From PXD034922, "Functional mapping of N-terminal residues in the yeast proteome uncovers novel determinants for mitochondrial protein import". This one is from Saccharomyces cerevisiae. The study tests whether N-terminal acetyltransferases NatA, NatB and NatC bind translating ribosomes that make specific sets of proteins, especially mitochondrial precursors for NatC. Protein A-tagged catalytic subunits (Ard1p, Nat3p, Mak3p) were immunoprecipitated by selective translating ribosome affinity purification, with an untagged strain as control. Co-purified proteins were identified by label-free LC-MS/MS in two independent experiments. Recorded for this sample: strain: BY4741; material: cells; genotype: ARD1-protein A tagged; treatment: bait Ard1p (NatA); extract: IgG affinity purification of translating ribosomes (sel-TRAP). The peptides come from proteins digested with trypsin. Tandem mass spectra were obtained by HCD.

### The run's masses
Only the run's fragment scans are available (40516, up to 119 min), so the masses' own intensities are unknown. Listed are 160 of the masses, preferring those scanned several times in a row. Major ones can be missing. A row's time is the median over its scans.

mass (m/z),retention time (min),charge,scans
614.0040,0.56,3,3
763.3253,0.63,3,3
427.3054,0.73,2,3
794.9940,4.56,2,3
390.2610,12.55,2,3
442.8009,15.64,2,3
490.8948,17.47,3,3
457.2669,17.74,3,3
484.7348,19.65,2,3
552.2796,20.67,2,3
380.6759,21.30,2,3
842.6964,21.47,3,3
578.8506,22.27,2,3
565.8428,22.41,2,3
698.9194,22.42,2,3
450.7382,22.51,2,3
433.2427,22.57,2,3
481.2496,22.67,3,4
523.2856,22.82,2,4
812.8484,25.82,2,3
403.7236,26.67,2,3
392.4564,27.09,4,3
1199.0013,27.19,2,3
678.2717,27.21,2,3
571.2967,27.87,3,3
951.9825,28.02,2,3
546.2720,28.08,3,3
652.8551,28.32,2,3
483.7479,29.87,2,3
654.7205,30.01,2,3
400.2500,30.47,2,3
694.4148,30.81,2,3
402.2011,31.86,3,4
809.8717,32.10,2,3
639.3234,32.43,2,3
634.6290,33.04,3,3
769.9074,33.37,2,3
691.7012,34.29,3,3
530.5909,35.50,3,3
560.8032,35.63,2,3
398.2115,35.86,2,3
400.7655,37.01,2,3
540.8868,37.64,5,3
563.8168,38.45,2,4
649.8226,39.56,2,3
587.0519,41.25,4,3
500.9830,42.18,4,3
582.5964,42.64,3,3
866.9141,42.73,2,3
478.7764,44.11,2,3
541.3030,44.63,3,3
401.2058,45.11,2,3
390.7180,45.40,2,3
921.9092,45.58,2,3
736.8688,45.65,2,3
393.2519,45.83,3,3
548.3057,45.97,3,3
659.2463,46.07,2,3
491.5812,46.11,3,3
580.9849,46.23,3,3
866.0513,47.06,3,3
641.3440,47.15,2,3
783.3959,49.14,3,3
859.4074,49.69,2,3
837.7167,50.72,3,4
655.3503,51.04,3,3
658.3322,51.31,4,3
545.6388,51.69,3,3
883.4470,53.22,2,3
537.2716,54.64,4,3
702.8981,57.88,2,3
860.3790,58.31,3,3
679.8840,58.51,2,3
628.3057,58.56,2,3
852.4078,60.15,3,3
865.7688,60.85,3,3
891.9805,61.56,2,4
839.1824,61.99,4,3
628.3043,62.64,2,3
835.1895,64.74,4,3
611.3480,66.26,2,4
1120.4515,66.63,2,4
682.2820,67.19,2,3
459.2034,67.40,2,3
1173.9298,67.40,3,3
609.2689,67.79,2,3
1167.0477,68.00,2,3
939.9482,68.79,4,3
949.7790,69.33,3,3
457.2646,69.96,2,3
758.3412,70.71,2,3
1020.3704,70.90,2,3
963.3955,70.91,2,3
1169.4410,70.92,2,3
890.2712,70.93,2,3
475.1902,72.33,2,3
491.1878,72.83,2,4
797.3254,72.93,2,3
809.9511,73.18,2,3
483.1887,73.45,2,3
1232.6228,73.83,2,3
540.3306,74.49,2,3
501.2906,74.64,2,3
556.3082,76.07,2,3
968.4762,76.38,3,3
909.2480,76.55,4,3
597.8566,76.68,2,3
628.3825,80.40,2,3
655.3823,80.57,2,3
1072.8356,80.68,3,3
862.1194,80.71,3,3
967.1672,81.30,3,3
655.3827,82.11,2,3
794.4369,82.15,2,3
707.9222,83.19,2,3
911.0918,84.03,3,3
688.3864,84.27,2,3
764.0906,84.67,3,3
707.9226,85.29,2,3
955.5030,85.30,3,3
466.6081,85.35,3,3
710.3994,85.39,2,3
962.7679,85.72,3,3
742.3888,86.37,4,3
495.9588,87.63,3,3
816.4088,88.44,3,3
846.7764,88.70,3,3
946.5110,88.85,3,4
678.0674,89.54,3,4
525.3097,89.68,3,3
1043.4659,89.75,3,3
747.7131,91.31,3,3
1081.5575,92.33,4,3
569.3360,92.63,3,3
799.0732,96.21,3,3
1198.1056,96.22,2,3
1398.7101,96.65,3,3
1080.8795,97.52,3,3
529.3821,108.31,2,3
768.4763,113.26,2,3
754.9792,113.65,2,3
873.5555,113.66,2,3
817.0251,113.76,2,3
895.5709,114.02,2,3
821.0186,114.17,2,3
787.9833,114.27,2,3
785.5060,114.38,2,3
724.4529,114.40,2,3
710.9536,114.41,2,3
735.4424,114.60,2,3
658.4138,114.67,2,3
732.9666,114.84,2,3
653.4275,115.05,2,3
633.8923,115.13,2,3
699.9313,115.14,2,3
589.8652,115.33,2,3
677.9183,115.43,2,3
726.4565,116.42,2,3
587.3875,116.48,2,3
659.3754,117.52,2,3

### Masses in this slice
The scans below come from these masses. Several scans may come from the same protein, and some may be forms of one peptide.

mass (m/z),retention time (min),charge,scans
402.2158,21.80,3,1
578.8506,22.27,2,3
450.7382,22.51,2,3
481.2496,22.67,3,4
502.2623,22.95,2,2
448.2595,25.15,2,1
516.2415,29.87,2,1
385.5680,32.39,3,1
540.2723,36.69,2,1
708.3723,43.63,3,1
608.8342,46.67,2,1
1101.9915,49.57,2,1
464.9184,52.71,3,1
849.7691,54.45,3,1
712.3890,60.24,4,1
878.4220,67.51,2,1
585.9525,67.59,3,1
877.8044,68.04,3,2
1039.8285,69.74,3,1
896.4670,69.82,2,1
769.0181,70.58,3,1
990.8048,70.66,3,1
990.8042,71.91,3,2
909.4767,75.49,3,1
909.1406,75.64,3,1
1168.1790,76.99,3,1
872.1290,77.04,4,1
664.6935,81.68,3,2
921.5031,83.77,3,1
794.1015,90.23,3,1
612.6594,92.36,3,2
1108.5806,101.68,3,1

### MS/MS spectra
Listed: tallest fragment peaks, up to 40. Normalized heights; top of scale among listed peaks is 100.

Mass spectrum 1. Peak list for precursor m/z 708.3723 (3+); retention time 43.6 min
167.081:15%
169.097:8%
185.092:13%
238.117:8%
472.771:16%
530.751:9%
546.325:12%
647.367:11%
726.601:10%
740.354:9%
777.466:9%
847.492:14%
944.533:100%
Likeliest peptide: PAVSNSPSPSPSAPSLTTGLGAK
Match confidence: 90%
From: Protein SCP160 (SCP160, P06105)
Fragment ions: 944.533 (y10); 472.771 (y10^2); 167.081 (int. SP-H2O); 847.492 (y9); 185.092 (int. SP); 546.325 (y6); 647.367 (y7); 740.354 (b8); 169.097 (b2)

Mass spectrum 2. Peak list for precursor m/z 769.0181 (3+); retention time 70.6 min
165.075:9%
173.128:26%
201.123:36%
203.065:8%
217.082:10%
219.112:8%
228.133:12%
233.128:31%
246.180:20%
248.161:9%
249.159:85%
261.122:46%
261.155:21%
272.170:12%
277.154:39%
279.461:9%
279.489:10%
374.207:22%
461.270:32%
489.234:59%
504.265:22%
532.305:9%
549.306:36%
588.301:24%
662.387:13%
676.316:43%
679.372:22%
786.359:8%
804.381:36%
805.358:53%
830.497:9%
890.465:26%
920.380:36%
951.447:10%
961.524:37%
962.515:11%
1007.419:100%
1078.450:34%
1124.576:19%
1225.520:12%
Likeliest peptide: YLPYIDVSEFASDEGDEEVK
Match confidence: 99%
From: Protein SCP160 (SCP160, P06105)
Fragment ions: 1007.419 (y9); 249.159 (a2); 489.234 (int. PYID); 805.358 (y7); 261.122 (int. PY); 676.316 (y6); 277.154 (b2); 920.380 (y8); 1078.450 (y10); 233.128 (int. PY-CO); 588.301 (int. PYIDV); 374.207 (b3); 504.265 (y4); 246.180 (y2); 1225.520 (y11); 217.082 (int. SE); 203.065 (int. SD); 219.112 (int. FA)

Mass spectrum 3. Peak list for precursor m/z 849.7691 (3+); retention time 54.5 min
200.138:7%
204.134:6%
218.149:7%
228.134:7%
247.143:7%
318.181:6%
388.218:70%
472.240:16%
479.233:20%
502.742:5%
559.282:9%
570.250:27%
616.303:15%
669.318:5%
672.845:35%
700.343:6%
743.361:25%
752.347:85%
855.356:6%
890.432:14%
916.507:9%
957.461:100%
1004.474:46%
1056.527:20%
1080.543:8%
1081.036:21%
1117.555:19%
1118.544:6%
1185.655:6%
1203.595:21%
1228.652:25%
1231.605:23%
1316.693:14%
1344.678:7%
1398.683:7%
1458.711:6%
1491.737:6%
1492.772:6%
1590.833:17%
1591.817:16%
Likeliest peptide: RQLESEFNINLFVPNKDDPSGK
Match confidence: 90%
From: Protein SCP160 (SCP160, P06105)
Fragment ions: 957.461 (y9); 388.218 (y4); 1004.474 (b8); 672.845 (b11^2); 570.250 (int. PNKDD); 743.361 (b6); 1231.605 (b10); 1203.595 (y11); 1056.527 (y10); 479.233 (y9^2); 1117.555 (b9); 1590.833 (b13); 616.303 (b10^2); 1316.693 (y12); 890.432 (b7); 559.282 (b9^2); 1080.543 (b18^2); 247.143 (int. FV); 1344.678 (b11); 228.134 (int. NI); 200.138 (int. NI-CO); 1491.737 (b12); 204.134 (y2); 502.742 (b8^2)

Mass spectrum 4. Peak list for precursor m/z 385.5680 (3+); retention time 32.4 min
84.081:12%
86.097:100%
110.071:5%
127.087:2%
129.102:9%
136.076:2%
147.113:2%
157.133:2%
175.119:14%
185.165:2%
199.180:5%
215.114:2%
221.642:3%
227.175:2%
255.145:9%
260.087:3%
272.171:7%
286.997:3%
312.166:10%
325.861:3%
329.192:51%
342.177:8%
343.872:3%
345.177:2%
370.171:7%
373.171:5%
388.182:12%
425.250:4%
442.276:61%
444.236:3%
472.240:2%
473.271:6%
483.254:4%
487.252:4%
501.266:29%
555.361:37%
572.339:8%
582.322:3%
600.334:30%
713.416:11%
Likeliest peptide: KSGDIVILGPR
Match confidence: 99%
From: Protein SCP160 (SCP160, P06105)
Fragment ions: 86.097 (L/I immonium); 442.276 (y4); 329.192 (y3); 555.361 (y5); 600.334 (b6); 501.266 (b5); 175.119 (y1); 84.081 (K-NH3 immonium); 388.182 (b4); 713.416 (b7); 312.166 (y3-NH3); 255.145 (b3-H2O); 572.339 (a6); 272.171 (y2); 370.171 (b4-H2O); 473.271 (a5); 199.180 (int. IL-CO); 373.171 (int. SGDI); 425.250 (y4-NH3); 483.254 (b5-H2O); 260.087 (int. SGD); 221.642 (y4^2); 582.322 (b6-H2O); 227.175 (int. IL)

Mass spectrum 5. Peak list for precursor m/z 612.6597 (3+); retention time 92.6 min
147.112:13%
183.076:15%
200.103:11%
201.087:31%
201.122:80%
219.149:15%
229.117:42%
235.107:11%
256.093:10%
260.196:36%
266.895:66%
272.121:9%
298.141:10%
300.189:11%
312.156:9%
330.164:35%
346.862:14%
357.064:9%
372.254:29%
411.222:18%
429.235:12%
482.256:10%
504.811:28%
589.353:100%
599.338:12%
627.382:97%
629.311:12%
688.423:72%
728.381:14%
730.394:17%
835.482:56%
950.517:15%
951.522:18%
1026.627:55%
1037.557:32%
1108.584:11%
Likeliest peptide: VESIVAEASDFVTEVLK
Match confidence: 99%
From: Protein SCP160 (SCP160, P06105)
Fragment ions: 589.353 (y5); 201.122 (a2); 688.423 (y6); 835.482 (y7); 229.117 (b2); 260.196 (y2); 330.164 (int. ESI); 1037.557 (y9); 201.087 (int. AE); 951.522 (y8+i); 411.222 (b4-H2O); 950.517 (y8); 183.076 (int. AE-H2O); 728.381 (b7); 147.112 (y1); 599.338 (b6); 429.235 (b4); 1108.584 (y10); 300.189 (int. SIV); 298.141 (b3-H2O); 312.156 (int. ESI-H2O); 272.121 (int. AEA)

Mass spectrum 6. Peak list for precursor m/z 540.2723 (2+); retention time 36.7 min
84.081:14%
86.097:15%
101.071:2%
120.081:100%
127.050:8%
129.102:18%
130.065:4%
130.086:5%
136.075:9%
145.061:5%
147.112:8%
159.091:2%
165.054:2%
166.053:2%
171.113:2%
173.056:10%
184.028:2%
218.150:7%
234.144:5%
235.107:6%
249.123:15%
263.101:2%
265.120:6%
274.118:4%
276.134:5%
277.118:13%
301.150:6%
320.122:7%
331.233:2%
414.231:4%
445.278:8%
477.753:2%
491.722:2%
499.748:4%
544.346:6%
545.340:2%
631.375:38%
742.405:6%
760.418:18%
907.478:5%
Likeliest peptide: GDFESVNLAK
Match confidence: 99%
From: Protein SCP160 (SCP160, P06105)
Fragment ions: 120.081 (F immonium); 631.375 (y6); 760.418 (y7); 129.102 (y1-H2O); 86.097 (L/I immonium); 249.123 (int. FE-CO); 84.081 (K-NH3 immonium); 277.118 (int. FE); 173.056 (b2); 147.112 (y1); 445.278 (y4); 218.150 (y2); 320.122 (b3); 235.107 (int. DF-CO); 544.346 (y5); 301.150 (int. SVN); 742.405 (y7-H2O); 130.086 (y1-NH3); 145.061 (a2); 907.478 (y8); 414.231 (int. SVNL); 331.233 (y3); 263.101 (int. DF)

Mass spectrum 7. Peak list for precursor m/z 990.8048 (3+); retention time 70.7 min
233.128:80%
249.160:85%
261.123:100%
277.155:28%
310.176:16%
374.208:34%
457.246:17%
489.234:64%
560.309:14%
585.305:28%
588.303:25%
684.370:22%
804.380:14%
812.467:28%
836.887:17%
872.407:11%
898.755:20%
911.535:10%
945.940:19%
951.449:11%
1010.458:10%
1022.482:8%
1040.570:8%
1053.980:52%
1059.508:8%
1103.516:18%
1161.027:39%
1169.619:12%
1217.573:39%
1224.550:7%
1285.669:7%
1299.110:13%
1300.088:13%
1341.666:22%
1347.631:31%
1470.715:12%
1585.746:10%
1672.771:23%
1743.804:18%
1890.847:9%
Against scan 2, the neutral mass is about 665.36 Da heavier. Shared peaks include that scan's b2 and b3. Shifted by that mass: that scan's y2 to 911.535 (y7 here), y4 to 1169.619 (y9 here), y6 to 1341.666 (y11 here), y7 to 1470.715 (y12 here), y8 to 1585.746 (y13 here).
Likeliest peptide: YLPYIDVSEFASDEGDEEVKVQFYK
Match confidence: 99%
From: Protein SCP160 (SCP160, P06105)
Fragment ions: 261.123 (int. PY); 249.160 (a2); 233.128 (int. PY-CO); 489.234 (int. PYID); 1053.980 (y18^2); 1161.027 (y20^2); 1217.573 (y21^2); 374.208 (b3); 1347.631 (y23^2); 585.305 (y4); 812.467 (y6); 277.155 (b2); 588.303 (int. PYIDV); 1672.771 (y14); 1341.666 (y11); 684.370 (y5); 898.755 (y23^3); 945.940 (y16^2); 1103.516 (y19^2); 1743.804 (y15); 457.246 (y3); 836.887 (y14^2); 310.176 (y2); 1299.110 (y22^2); 1470.715 (y12); 1169.619 (y9); 872.407 (y15^2); 1585.746 (y13); 911.535 (y7); 1010.458 (y17^2); 1040.570 (y8)

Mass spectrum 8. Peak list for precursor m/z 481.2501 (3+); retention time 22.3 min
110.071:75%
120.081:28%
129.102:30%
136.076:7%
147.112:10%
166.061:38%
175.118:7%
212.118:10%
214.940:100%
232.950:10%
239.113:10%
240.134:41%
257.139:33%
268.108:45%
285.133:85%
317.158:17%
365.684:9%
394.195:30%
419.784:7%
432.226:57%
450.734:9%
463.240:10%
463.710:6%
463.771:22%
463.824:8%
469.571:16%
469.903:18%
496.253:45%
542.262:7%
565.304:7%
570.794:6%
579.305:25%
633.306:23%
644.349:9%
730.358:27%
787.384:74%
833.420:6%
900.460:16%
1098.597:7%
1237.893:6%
Likeliest peptide: FHGSLIGPHGTYR
Match confidence: 99%
From: Protein SCP160 (SCP160, P06105)
Fragment ions: 285.133 (b2); 110.071 (H immonium); 787.384 (y7); 432.226 (y12^3); 496.253 (y4); 257.139 (a2); 394.195 (y7^2); 120.081 (F immonium); 730.358 (y6); 579.305 (y11^2); 633.306 (y5); 317.158 (y5^2); 900.460 (y8); 365.684 (y6^2); 450.734 (y8^2); 175.118 (y1); 542.262 (b5); 136.076 (Y immonium); 570.794 (y11-NH3^2)

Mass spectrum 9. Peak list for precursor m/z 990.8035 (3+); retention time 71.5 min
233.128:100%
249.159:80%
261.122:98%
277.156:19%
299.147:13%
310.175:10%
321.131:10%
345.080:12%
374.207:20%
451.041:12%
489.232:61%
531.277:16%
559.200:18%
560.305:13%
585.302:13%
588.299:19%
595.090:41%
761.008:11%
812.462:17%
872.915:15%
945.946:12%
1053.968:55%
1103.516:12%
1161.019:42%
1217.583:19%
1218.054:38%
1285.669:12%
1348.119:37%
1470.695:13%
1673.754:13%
The same precursor as scan 7. Shared peaks include that scan's y4, y6, y12, y16^2, y18^2, y19^2, y20^2 and y21^2.
Likeliest peptide: YLPYIDVSEFASDEGDEEVKVQFYK
Match confidence: 90%
From: Protein SCP160 (SCP160, P06105)
Fragment ions: 249.159 (a2); 489.232 (int. PYID); 1053.968 (y18^2); 1161.019 (y20^2); 374.207 (b3); 588.299 (int. PYIDV); 1217.583 (y21^2); 277.156 (b2); 812.462 (y6); 585.302 (y4); 1470.695 (y12); 945.946 (y16^2); 1103.516 (y19^2); 310.175 (y2)

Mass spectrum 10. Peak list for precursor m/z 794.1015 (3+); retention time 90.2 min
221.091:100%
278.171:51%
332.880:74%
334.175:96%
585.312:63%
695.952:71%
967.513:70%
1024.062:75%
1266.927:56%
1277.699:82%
Likeliest peptide: YGILSIDDLIHEIITVGPHFK
Match confidence: 90%
From: Large ribosomal subunit protein uL30A (RPL7A, P05737) (or a close relative)
Fragment ions: 221.091 (b2); 334.175 (b3); 1277.699 (y11); 1024.062 (y18^2); 967.513 (y17^2); 585.312 (y5)

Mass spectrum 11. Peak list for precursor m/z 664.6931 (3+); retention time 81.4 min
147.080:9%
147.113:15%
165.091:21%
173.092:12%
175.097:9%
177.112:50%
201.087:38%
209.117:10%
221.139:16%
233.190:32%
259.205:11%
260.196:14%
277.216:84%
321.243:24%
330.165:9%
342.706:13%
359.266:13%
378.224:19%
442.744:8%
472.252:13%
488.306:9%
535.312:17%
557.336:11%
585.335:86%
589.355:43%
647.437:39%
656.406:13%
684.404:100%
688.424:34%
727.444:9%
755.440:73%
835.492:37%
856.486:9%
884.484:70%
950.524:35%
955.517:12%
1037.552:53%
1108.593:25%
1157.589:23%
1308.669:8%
Compared with scan 5, this peptide measures about 156.10 Da heavier. Shared peaks include scan 5's y1, y2, y5, y6, y7, y8, y9 and y10. Moved by the same mass: that scan's b4 to 585.335 (b5 here), b6 to 755.440 (b7 here), b7 to 884.484 (b8 here).
Likeliest peptide: RVESIVAEASDFVTEVLK
Match confidence: 99%
From: Protein SCP160 (SCP160, P06105)
Fragment ions: 684.404 (b6); 585.335 (b5); 755.440 (b7); 884.484 (b8); 1037.552 (y9); 589.355 (y5); 201.087 (int. AE); 835.492 (y7); 950.524 (y8); 688.424 (y6); 1108.593 (y10); 1157.589 (b11); 378.224 (b7^2); 147.113 (y1); 260.196 (y2); 342.706 (b6^2); 472.252 (b4); 656.406 (a6); 359.266 (y3); 173.092 (int. AE-CO); 955.517 (b9); 856.486 (a8); 330.165 (int. ESI); 488.306 (y4); 727.444 (a7); 442.744 (b8^2); 1308.669 (y12)

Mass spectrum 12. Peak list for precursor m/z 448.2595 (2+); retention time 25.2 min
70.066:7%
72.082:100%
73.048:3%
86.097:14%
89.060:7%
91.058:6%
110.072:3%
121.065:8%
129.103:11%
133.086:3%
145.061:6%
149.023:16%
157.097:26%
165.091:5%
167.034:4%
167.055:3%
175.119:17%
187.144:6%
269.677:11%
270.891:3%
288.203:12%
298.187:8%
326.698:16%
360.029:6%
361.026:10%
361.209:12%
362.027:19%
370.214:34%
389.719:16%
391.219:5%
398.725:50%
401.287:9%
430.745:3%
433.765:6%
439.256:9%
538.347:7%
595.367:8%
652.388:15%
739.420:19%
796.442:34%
Likeliest peptide: VGSGGHILR
Match confidence: 99%
From: Protein SCP160 (SCP160, P06105)
Fragment ions: 72.082 (V immonium); 398.725 (y8^2); 370.214 (y7^2); 796.442 (y8); 157.097 (b2); 739.420 (y7); 175.119 (y1); 389.719 (y8-H2O^2); 326.698 (y6^2); 652.388 (y6); 86.097 (L/I immonium); 288.203 (y2); 269.677 (y4^2); 129.103 (a2); 401.287 (y3); 439.256 (parent-H2O^2); 298.187 (y5^2); 595.367 (y5); 538.347 (y4); 145.061 (int. GS); 110.072 (H immonium)

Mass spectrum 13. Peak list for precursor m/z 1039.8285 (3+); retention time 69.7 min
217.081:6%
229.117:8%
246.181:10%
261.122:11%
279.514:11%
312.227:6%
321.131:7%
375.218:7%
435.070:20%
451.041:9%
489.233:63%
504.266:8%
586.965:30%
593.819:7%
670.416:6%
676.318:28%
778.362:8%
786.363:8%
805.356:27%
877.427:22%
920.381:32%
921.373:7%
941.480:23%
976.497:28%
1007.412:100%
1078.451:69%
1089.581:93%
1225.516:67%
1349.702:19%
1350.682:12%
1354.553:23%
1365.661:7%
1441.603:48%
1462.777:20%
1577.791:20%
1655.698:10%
Compared with scan 2, the neutral mass is about 812.43 Da heavier. The peaks in common include that scan's y2, y4, y6, y7, y8, y9, y10 and y11. Moved by the same mass: scan 2's b2 to 1089.581 (b9 here).
Likeliest peptide: LVVEDEKYLPYIDVSEFASDEGDEEVK
Match confidence: 99%
From: Protein SCP160 (SCP160, P06105)
Fragment ions: 1007.412 (y9); 1089.581 (b9); 1078.451 (y10); 1225.516 (y11); 489.233 (int. PYID); 1441.603 (y13); 920.381 (y8); 676.318 (y6); 976.497 (b8); 805.356 (y7); 1354.553 (y12); 1577.791 (b13); 1462.777 (b12); 1349.702 (b11); 261.122 (int. PY); 1655.698 (y15); 246.181 (y2); 229.117 (int. VE); 504.266 (y4); 375.218 (y3); 593.819 (b10^2); 312.227 (b3); 217.081 (int. SE)

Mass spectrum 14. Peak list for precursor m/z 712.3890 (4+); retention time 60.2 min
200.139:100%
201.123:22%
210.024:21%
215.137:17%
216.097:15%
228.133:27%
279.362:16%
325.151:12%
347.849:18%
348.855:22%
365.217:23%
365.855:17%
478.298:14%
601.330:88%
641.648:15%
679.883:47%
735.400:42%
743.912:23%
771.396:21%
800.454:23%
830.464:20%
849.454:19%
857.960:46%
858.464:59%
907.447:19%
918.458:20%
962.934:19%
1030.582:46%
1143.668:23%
Likeliest peptide: SKNIQEAFTLDLQSQLSITKPELSR
Match confidence: 90%
From: Protein SCP160 (SCP160, P06105)
Fragment ions: 200.139 (int. NI-CO); 601.330 (y5); 858.464 (y15^2+i); 679.883 (y12^2); 1030.582 (y9); 857.960 (y15^2); 735.400 (y13-NH3^2); 228.133 (int. NI); 1143.668 (y10); 743.912 (y13^2); 800.454 (y14^2); 365.217 (y6^2); 201.123 (int. LS); 771.396 (b7); 918.458 (b8); 830.464 (y7); 849.454 (y15-NH3^2); 215.137 (int. TL); 216.097 (int. QS)

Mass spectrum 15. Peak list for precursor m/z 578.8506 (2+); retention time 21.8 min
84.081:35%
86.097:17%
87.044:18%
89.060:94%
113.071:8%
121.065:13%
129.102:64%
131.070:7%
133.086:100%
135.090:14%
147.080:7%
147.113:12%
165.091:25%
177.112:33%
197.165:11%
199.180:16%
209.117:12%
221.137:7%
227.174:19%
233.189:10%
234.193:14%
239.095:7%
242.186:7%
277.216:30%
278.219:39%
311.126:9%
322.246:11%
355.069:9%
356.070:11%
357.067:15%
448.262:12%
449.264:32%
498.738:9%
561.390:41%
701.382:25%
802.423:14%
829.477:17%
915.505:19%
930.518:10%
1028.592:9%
Likeliest peptide: KILTPESQLK
Match confidence: 99%
From: Large ribosomal subunit protein uL30A (RPL7A, P05737) (or a close relative)
Fragment ions: 129.102 (y1-H2O); 84.081 (K-NH3 immonium); 449.264 (b8^2); 701.382 (y6); 915.505 (y8); 86.097 (L/I immonium); 802.423 (y7); 147.113 (y1); 1028.592 (y9); 242.186 (b2)

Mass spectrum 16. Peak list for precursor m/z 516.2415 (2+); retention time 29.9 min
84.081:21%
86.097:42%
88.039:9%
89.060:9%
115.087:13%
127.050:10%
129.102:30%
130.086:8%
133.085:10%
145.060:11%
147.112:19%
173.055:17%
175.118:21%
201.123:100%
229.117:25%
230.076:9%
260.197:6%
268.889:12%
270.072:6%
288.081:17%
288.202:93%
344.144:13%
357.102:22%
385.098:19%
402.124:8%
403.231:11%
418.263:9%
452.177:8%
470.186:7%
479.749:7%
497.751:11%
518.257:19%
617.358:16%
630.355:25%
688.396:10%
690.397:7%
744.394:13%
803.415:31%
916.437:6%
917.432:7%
Likeliest peptide: N[Deamidated]GDNINDIR
Match confidence: 95%
From: Protein SCP160 (SCP160, P06105)
Fragment ions: 201.123 (int. DI-CO); 288.202 (y2); 86.097 (L/I immonium); 229.117 (int. DI); 630.355 (y5); 175.118 (y1); 385.098 (b4-NH3); 288.081 (b3); 173.055 (b2); 744.394 (y6); 403.231 (y3); 145.060 (a2); 230.076 (int. DN); 88.039 (a1); 402.124 (b4); 917.432 (y8+i); 270.072 (b3-H2O); 916.437 (y8)

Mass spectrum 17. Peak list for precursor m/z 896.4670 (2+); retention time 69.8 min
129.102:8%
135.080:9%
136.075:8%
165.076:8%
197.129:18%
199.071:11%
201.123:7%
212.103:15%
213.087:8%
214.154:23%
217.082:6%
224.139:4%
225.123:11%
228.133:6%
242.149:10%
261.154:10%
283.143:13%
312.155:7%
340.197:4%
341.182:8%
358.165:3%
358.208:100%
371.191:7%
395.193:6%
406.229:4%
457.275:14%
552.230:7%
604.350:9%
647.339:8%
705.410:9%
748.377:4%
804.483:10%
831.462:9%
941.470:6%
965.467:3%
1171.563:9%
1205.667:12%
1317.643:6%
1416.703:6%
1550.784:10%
Likeliest peptide: QLESEFNINLFVPNK
Match confidence: 99%
From: Protein SCP160 (SCP160, P06105)
Fragment ions: 358.208 (y3); 214.154 (a2); 197.129 (int. VP); 212.103 (int. PN); 457.275 (y4); 1205.667 (y10); 199.071 (int. ES-H2O); 225.123 (b2-NH3); 1550.784 (y13); 242.149 (b2); 261.154 (y2); 831.462 (y7); 1171.563 (b10-NH3); 604.350 (y5); 341.182 (y3-NH3); 129.102 (y1-H2O); 371.191 (b3); 228.133 (int. NI); 1416.703 (b12-H2O); 1317.643 (b11-H2O); 217.082 (int. ES); 340.197 (y3-H2O); 224.139 (b2-H2O)

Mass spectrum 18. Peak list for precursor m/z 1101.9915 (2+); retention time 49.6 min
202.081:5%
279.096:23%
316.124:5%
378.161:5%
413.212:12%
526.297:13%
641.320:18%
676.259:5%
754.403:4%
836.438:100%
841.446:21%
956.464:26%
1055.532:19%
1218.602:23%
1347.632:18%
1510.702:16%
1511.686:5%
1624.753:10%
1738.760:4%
Likeliest peptide: YDVSNNYEYVDSIDLHEK
Match confidence: 99%
From: Eukaryotic translation initiation factor 3 subunit I (TIF34, P40217)
Fragment ions: 956.464 (y8); 1218.602 (y10); 279.096 (b2); 841.446 (y7); 1055.532 (y9); 1347.632 (y11); 641.320 (y5); 1510.702 (y12); 526.297 (y4); 413.212 (y3); 1624.753 (y13); 202.081 (int. SN); 316.124 (int. SNN); 378.161 (b3); 676.259 (b6-NH3); 1738.760 (y14); 754.403 (y6)

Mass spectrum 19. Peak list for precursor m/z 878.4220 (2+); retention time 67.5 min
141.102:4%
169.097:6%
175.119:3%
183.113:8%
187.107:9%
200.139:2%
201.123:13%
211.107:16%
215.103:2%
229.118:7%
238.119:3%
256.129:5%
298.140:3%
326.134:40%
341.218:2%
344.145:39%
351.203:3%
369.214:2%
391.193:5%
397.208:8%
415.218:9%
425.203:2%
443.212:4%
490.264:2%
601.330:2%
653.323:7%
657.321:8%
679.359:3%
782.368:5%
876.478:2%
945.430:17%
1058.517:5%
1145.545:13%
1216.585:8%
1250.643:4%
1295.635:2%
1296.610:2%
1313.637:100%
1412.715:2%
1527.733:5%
Likeliest peptide: EVDVPASIYEYVSER
Match confidence: 99%
From: Protein SCP160 (SCP160, P06105)
Fragment ions: 1313.637 (y11); 326.134 (b3-H2O); 344.145 (b3); 945.430 (y7); 211.107 (b2-H2O); 201.123 (a2); 1145.545 (y9); 415.218 (a4); 187.107 (int. VS); 657.321 (y11^2); 1216.585 (y10); 653.323 (y5); 229.118 (b2); 169.097 (int. PA); 782.368 (y6); 391.193 (y3); 1527.733 (y13); 1058.517 (y8); 256.129 (int. PAS); 443.212 (b4); 141.102 (int. PA-CO); 175.119 (y1); 238.119 (int. PAS-H2O); 1295.635 (y11-H2O); 1412.715 (y12); 1296.610 (y11-NH3); 490.264 (y4); 369.214 (int. PASI); 425.203 (b4-H2O); 215.103 (int. VD)

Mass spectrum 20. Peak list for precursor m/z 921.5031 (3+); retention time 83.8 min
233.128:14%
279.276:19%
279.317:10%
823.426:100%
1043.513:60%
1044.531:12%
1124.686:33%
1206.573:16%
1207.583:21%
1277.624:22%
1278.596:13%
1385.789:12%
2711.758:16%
Likeliest peptide: ATLELLKLIEPYVAYGYPSYSTIR via the M+2 peak
Match confidence: 60%
From: Large ribosomal subunit protein uL30A (RPL7A, P05737) (or a close relative), if the peptide is right
Fragment ions: 823.426 (y7); 1043.513 (y9); 1124.686 (b10); 1207.583 (y10+i); 1206.573 (y10)

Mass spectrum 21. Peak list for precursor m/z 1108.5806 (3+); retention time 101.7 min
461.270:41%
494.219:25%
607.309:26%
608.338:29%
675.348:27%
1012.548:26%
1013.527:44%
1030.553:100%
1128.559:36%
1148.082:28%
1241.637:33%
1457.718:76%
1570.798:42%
Likeliest peptide: ELISFVNNIPPSETLVITDLDYELFGGSIK
Match confidence: 90%
From: Protein SCP160 (SCP160, P06105)
Fragment ions: 1030.553 (b9); 1457.718 (y13); 1013.527 (y9); 1570.798 (y14); 461.270 (y5); 1128.559 (y10); 1241.637 (y11); 608.338 (y6); 1012.548 (b9-H2O)

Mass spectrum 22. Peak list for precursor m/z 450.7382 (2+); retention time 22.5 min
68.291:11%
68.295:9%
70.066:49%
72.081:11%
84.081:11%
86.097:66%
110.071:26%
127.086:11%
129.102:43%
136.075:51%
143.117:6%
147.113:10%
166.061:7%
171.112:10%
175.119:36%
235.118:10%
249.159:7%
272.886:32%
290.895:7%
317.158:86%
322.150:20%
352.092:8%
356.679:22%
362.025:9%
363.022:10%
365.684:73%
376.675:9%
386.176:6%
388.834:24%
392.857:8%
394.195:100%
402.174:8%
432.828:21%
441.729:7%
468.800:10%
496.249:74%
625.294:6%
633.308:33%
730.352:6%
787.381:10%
Relative to scan 8, this peptide measures about 541.27 Da lighter. Shared peaks include scan 8's y1, y4, y5, y5^2, y6^2, y7 and y7^2.
Likeliest peptide: IGPHGTYR
Match confidence: 99%
From: Protein SCP160 (SCP160, P06105)
Fragment ions: 394.195 (y7^2); 317.158 (y5^2); 496.249 (y4); 365.684 (y6^2); 86.097 (L/I immonium); 136.075 (Y immonium); 70.066 (P immonium); 175.119 (y1); 633.308 (y5); 110.071 (H immonium); 356.679 (y6-H2O^2); 787.381 (y7); 171.112 (b2); 235.118 (int. PH); 441.729 (parent-H2O^2); 143.117 (a2)

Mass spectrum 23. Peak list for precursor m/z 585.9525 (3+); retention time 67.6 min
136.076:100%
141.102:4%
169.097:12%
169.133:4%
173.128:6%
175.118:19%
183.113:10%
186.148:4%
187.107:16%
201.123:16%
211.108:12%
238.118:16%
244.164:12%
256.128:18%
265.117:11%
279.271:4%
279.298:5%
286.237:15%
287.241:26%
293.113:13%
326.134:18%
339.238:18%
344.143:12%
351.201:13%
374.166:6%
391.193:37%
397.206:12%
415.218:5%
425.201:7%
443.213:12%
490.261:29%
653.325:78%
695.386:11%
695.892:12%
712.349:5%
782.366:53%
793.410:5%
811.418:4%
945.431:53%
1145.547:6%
Same neutral mass as scan 19, at another charge and at about the same time. Shared peaks include that scan's b4, y1, y3, y4, y5, y6, y7 and y9.
Likeliest peptide: EVDVPASIYEYVSER
Match confidence: 99%
From: Protein SCP160 (SCP160, P06105)
Fragment ions: 136.076 (Y immonium); 653.325 (y5); 782.366 (y6); 945.431 (y7); 391.193 (y3); 490.261 (y4); 175.118 (y1); 326.134 (b3-H2O); 256.128 (int. PAS); 201.123 (a2); 238.118 (int. PAS-H2O); 187.107 (int. VS); 293.113 (int. YE); 443.213 (b4); 344.143 (b3); 169.097 (int. PA); 211.108 (b2-H2O); 265.117 (int. YE-CO); 425.201 (b4-H2O); 1145.547 (y9); 374.166 (y3-NH3); 415.218 (a4); 793.410 (b8-H2O); 811.418 (b8); 141.102 (int. PA-CO)

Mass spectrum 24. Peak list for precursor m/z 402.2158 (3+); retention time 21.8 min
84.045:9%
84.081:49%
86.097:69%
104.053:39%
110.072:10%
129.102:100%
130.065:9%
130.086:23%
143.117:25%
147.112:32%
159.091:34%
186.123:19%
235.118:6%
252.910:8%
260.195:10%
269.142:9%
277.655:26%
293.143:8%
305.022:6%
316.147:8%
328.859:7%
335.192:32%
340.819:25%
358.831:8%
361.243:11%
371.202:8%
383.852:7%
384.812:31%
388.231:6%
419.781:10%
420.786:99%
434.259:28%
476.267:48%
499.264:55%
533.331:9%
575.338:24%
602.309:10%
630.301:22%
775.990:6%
Likeliest peptide: VRDQMVDTLK
Match confidence: 99%
From: 1-acyl-sn-glycerol-3-phosphate acyltransferase (SLC1, P33333)
Fragment ions: 129.102 (y1-H2O); 86.097 (L/I immonium); 499.264 (b4); 84.081 (K-NH3 immonium); 476.267 (y4); 104.053 (M immonium); 147.112 (y1); 575.338 (y5); 130.086 (y1-NH3); 630.301 (b5); 361.243 (y3); 260.195 (y2); 602.309 (a5); 84.045 (Q-NH3 immonium); 316.147 (int. VDT); 371.202 (b3)

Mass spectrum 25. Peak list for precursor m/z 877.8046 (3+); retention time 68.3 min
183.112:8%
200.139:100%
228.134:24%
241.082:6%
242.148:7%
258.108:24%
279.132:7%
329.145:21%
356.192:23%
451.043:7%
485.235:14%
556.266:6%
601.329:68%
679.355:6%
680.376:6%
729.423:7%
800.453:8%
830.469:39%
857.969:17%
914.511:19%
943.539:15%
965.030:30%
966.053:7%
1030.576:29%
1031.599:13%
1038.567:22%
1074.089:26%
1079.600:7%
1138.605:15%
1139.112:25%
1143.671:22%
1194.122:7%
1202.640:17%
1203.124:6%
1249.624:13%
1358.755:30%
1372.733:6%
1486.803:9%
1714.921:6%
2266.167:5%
Compared with scan 14, the neutral mass is about 215.13 Da lighter. Shared peaks include that scan's y5, y7, y9, y10, y14^2 and y15^2. Shifted by that mass: that scan's b7 to 556.266 (b5 here).
Likeliest peptide: NIQEAFTLDLQSQLSITKPELSR
Match confidence: 99%
From: Protein SCP160 (SCP160, P06105)
Fragment ions: 200.139 (a2); 601.329 (y5); 830.469 (y7); 965.030 (y17^2); 1358.755 (y12); 1030.576 (y9); 1074.089 (y19^2); 1139.112 (y20^2+i); 228.134 (b2); 258.108 (int. QE); 356.192 (b3); 1038.567 (y18^2); 1143.671 (y10); 329.145 (int. QEA); 914.511 (y16^2); 857.969 (y15^2); 1202.640 (y21^2); 1138.605 (y20^2); 485.235 (b4); 1486.803 (y13); 800.453 (y14^2); 242.148 (int. IQ); 729.423 (y6); 1194.122 (y21-NH3^2); 556.266 (b5); 1714.921 (y15)

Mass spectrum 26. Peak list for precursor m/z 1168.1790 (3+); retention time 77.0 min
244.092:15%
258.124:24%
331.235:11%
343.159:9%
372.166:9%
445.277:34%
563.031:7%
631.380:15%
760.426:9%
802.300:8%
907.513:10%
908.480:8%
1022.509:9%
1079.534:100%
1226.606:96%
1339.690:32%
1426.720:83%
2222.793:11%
Likeliest peptide: EVNENSYDEDM[Oxidation]DDTTSNVSLFGDFESVNLAK via the M+2 peak
Match confidence: 80%
Close rivals: EVNEN[Deamidated]SYDEDM[Oxidation]DDTTSNVSLFGDFESVNLAK via the M+1 peak (5%)
Either deamidation, or the instrument picked a heavier isotope.
From: Protein SCP160 (SCP160, P06105)
Fragment ions (top candidate): 1079.534 (y10); 1226.606 (y11); 1426.720 (y13); 445.277 (y4); 1339.690 (y12); 244.092 (int. NE); 631.380 (y6); 331.235 (y3); 760.426 (y7); 343.159 (b3); 1022.509 (y9)

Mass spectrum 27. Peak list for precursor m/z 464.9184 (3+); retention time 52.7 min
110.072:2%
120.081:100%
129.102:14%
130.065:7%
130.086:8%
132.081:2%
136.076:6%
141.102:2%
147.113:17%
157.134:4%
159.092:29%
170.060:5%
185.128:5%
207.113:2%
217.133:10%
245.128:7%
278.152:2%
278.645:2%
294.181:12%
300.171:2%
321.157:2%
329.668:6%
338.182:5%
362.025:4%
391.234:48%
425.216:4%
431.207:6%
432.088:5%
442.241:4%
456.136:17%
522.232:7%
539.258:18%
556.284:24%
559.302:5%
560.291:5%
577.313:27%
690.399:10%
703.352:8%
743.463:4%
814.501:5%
Likeliest peptide: KQANNFLWPFK
Match confidence: 99%
From: Large ribosomal subunit protein uL30A (RPL7A, P05737) (or a close relative)
Fragment ions: 120.081 (b2-H2O^2); 391.234 (y3); 159.092 (W immonium); 577.313 (y4); 556.284 (b5); 539.258 (b5-NH3); 147.113 (y1); 129.102 (y1-H2O); 294.181 (y2); 217.133 (int. PF-CO); 690.399 (y5); 703.352 (b6); 130.086 (y1-NH3); 245.128 (int. PF); 431.207 (int. WPF); 559.302 (y4-H2O); 560.291 (y4-NH3); 442.241 (b4); 425.216 (b4-NH3); 278.645 (b5^2); 300.171 (int. LW)

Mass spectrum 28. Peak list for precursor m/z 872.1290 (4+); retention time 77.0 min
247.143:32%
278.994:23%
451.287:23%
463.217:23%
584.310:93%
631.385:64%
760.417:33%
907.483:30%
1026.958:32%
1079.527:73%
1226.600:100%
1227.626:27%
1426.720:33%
Likeliest peptide: EVNENSYDEDMDDTTSNVSLFGDFESVNLAK via the M+1 peak
Match confidence: 60%
From: Protein SCP160 (SCP160, P06105), if the peptide is right
Fragment ions: 1226.600 (y11); 1079.527 (y10); 631.385 (y6); 1426.720 (y13); 760.417 (y7); 907.483 (y8); 463.217 (int. FESV)

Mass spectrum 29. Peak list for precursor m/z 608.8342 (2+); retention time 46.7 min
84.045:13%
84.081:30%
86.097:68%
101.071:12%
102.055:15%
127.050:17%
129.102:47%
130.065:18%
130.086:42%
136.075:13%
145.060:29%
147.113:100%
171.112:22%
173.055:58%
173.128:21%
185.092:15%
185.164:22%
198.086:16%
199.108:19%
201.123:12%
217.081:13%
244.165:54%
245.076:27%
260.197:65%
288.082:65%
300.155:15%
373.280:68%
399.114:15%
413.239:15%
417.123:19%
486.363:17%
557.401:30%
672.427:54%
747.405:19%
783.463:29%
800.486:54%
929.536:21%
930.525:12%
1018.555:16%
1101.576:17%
Likeliest peptide: TPSALSMVSVPK
Match confidence: 90%
From: Regulator of the glycerol channel 1 (RGC1, Q06108)
Fragment ions: 147.113 (y1); 86.097 (L/I immonium); 244.165 (y2); 129.102 (y1-H2O); 130.086 (y1-NH3); 84.081 (K-NH3 immonium); 171.112 (a2); 747.405 (y7); 199.108 (b2); 1018.555 (y10); 413.239 (y4-NH3)

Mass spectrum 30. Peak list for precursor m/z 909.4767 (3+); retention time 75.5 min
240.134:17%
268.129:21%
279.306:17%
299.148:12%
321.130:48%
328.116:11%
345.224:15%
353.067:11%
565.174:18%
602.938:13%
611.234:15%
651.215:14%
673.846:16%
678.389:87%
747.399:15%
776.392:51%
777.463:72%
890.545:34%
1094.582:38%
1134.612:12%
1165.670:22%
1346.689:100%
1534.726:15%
Likeliest peptide: EKYNVIVTFPSTPDDELVSFVGLR via the M+1 peak
Match confidence: 90%
From: Protein SCP160 (SCP160, P06105)
Fragment ions: 1346.689 (y12); 678.389 (y6); 777.463 (y7); 1094.582 (b9); 890.545 (y8); 268.129 (b4^2); 240.134 (b2-H2O); 673.846 (y12^2); 345.224 (y3); 747.399 (b6); 1134.612 (y10)

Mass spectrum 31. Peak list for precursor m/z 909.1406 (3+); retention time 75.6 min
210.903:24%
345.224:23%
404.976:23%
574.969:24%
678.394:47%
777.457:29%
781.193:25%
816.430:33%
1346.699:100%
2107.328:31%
Likeliest peptide: EKYNVIVTFPSTPDDELVSFVGLR
Match confidence: 60%
From: Protein SCP160 (SCP160, P06105), if the peptide is right
Fragment ions: 1346.699 (y12); 678.394 (y6); 816.430 (y15^2); 777.457 (y7); 345.224 (y3)

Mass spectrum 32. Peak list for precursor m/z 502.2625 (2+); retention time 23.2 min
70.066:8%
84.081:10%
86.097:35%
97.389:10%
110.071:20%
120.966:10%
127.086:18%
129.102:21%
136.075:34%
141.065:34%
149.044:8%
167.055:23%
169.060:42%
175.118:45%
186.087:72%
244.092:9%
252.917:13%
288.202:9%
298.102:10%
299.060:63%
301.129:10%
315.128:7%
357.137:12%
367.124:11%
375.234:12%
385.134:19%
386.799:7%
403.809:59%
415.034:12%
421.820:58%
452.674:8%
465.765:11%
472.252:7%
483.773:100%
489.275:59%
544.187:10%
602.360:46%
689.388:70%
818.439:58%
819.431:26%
Likeliest peptide: ANESLNSLR
Match confidence: 99%
From: Protein SCP160 (SCP160, P06105)
Fragment ions: 186.087 (b2); 689.388 (y6); 489.275 (y4); 818.439 (y7); 602.360 (y5); 175.118 (y1); 169.060 (b2-NH3); 86.097 (L/I immonium); 385.134 (b4-NH3); 375.234 (y3); 298.102 (b3-NH3); 288.202 (y2); 244.092 (int. NE); 472.252 (y4-NH3); 315.128 (b3)

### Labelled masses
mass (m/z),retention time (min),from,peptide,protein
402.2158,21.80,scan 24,VRDQMVDTLK,SLC1
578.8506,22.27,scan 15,KILTPESQLK,RPL7A (or a close relative)
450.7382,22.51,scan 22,IGPHGTYR,SCP160
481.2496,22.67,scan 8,FHGSLIGPHGTYR,SCP160
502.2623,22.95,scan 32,ANESLNSLR,SCP160
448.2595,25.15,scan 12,VGSGGHILR,SCP160
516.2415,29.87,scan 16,N[Deamidated]GDNINDIR,SCP160
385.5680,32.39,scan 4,KSGDIVILGPR,SCP160
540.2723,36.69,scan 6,GDFESVNLAK,SCP160
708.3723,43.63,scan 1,PAVSNSPSPSPSAPSLTTGLGAK,SCP160
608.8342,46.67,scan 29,TPSALSMVSVPK,RGC1
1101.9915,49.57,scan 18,YDVSNNYEYVDSIDLHEK,TIF34
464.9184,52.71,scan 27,KQANNFLWPFK,RPL7A (or a close relative)
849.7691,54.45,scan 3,RQLESEFNINLFVPNKDDPSGK,SCP160
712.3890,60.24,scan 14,SKNIQEAFTLDLQSQLSITKPELSR,SCP160
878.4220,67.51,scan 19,EVDVPASIYEYVSER,SCP160
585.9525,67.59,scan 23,EVDVPASIYEYVSER,SCP160
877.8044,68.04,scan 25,NIQEAFTLDLQSQLSITKPELSR,SCP160
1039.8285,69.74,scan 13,LVVEDEKYLPYIDVSEFASDEGDEEVK,SCP160
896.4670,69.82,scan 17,QLESEFNINLFVPNK,SCP160
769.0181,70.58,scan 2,YLPYIDVSEFASDEGDEEVK,SCP160
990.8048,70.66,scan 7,YLPYIDVSEFASDEGDEEVKVQFYK,SCP160
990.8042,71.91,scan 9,YLPYIDVSEFASDEGDEEVKVQFYK,SCP160
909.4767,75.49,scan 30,EKYNVIVTFPSTPDDELVSFVGLR via the M+1 peak,SCP160
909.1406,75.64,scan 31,EKYNVIVTFPSTPDDELVSFVGLR (uncertain),"SCP160, if the peptide is right"
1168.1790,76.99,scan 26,EVNENSYDEDM[Oxidation]DDTTSNVSLFGDFESVNLAK via the M+2 peak (uncertain),SCP160
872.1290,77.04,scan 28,EVNENSYDEDMDDTTSNVSLFGDFESVNLAK via the M+1 peak (uncertain),"SCP160, if the peptide is right"
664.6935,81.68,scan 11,RVESIVAEASDFVTEVLK,SCP160
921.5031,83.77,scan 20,ATLELLKLIEPYVAYGYPSYSTIR via the M+2 peak (uncertain),"RPL7A (or a close relative), if the peptide is right"
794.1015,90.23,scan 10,YGILSIDDLIHEIITVGPHFK,RPL7A (or a close relative)
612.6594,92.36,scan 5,VESIVAEASDFVTEVLK,SCP160
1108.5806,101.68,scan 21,ELISFVNNIPPSETLVITDLDYELFGGSIK,SCP160

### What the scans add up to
- Scans 1, 2, 3, 4, 5, 6, 7, 8, 9, 11, 12, 13, 14, 16, 17, 19, 21, 22, 23, 25, 26, 30 and 32: 21 peptides of Protein SCP160 (SCP160, P06105). These scans cover residues 80-102, 106-130, 216-246, 264-306, 349-372, 466-495, 545-553, 723-735, 801-809, 850-867, 877-885, 963-984 and 1013-1027 of its 1222 residues. Scans 28 and 31 may belong here too.
- Scans 10, 15 and 27: 3 peptides of Large ribosomal subunit protein uL30A (RPL7A, P05737). These scans cover residues 5-14 and 176-206 of its 244 residues. Each could also come from a close relative. Scan 20 may belong here too.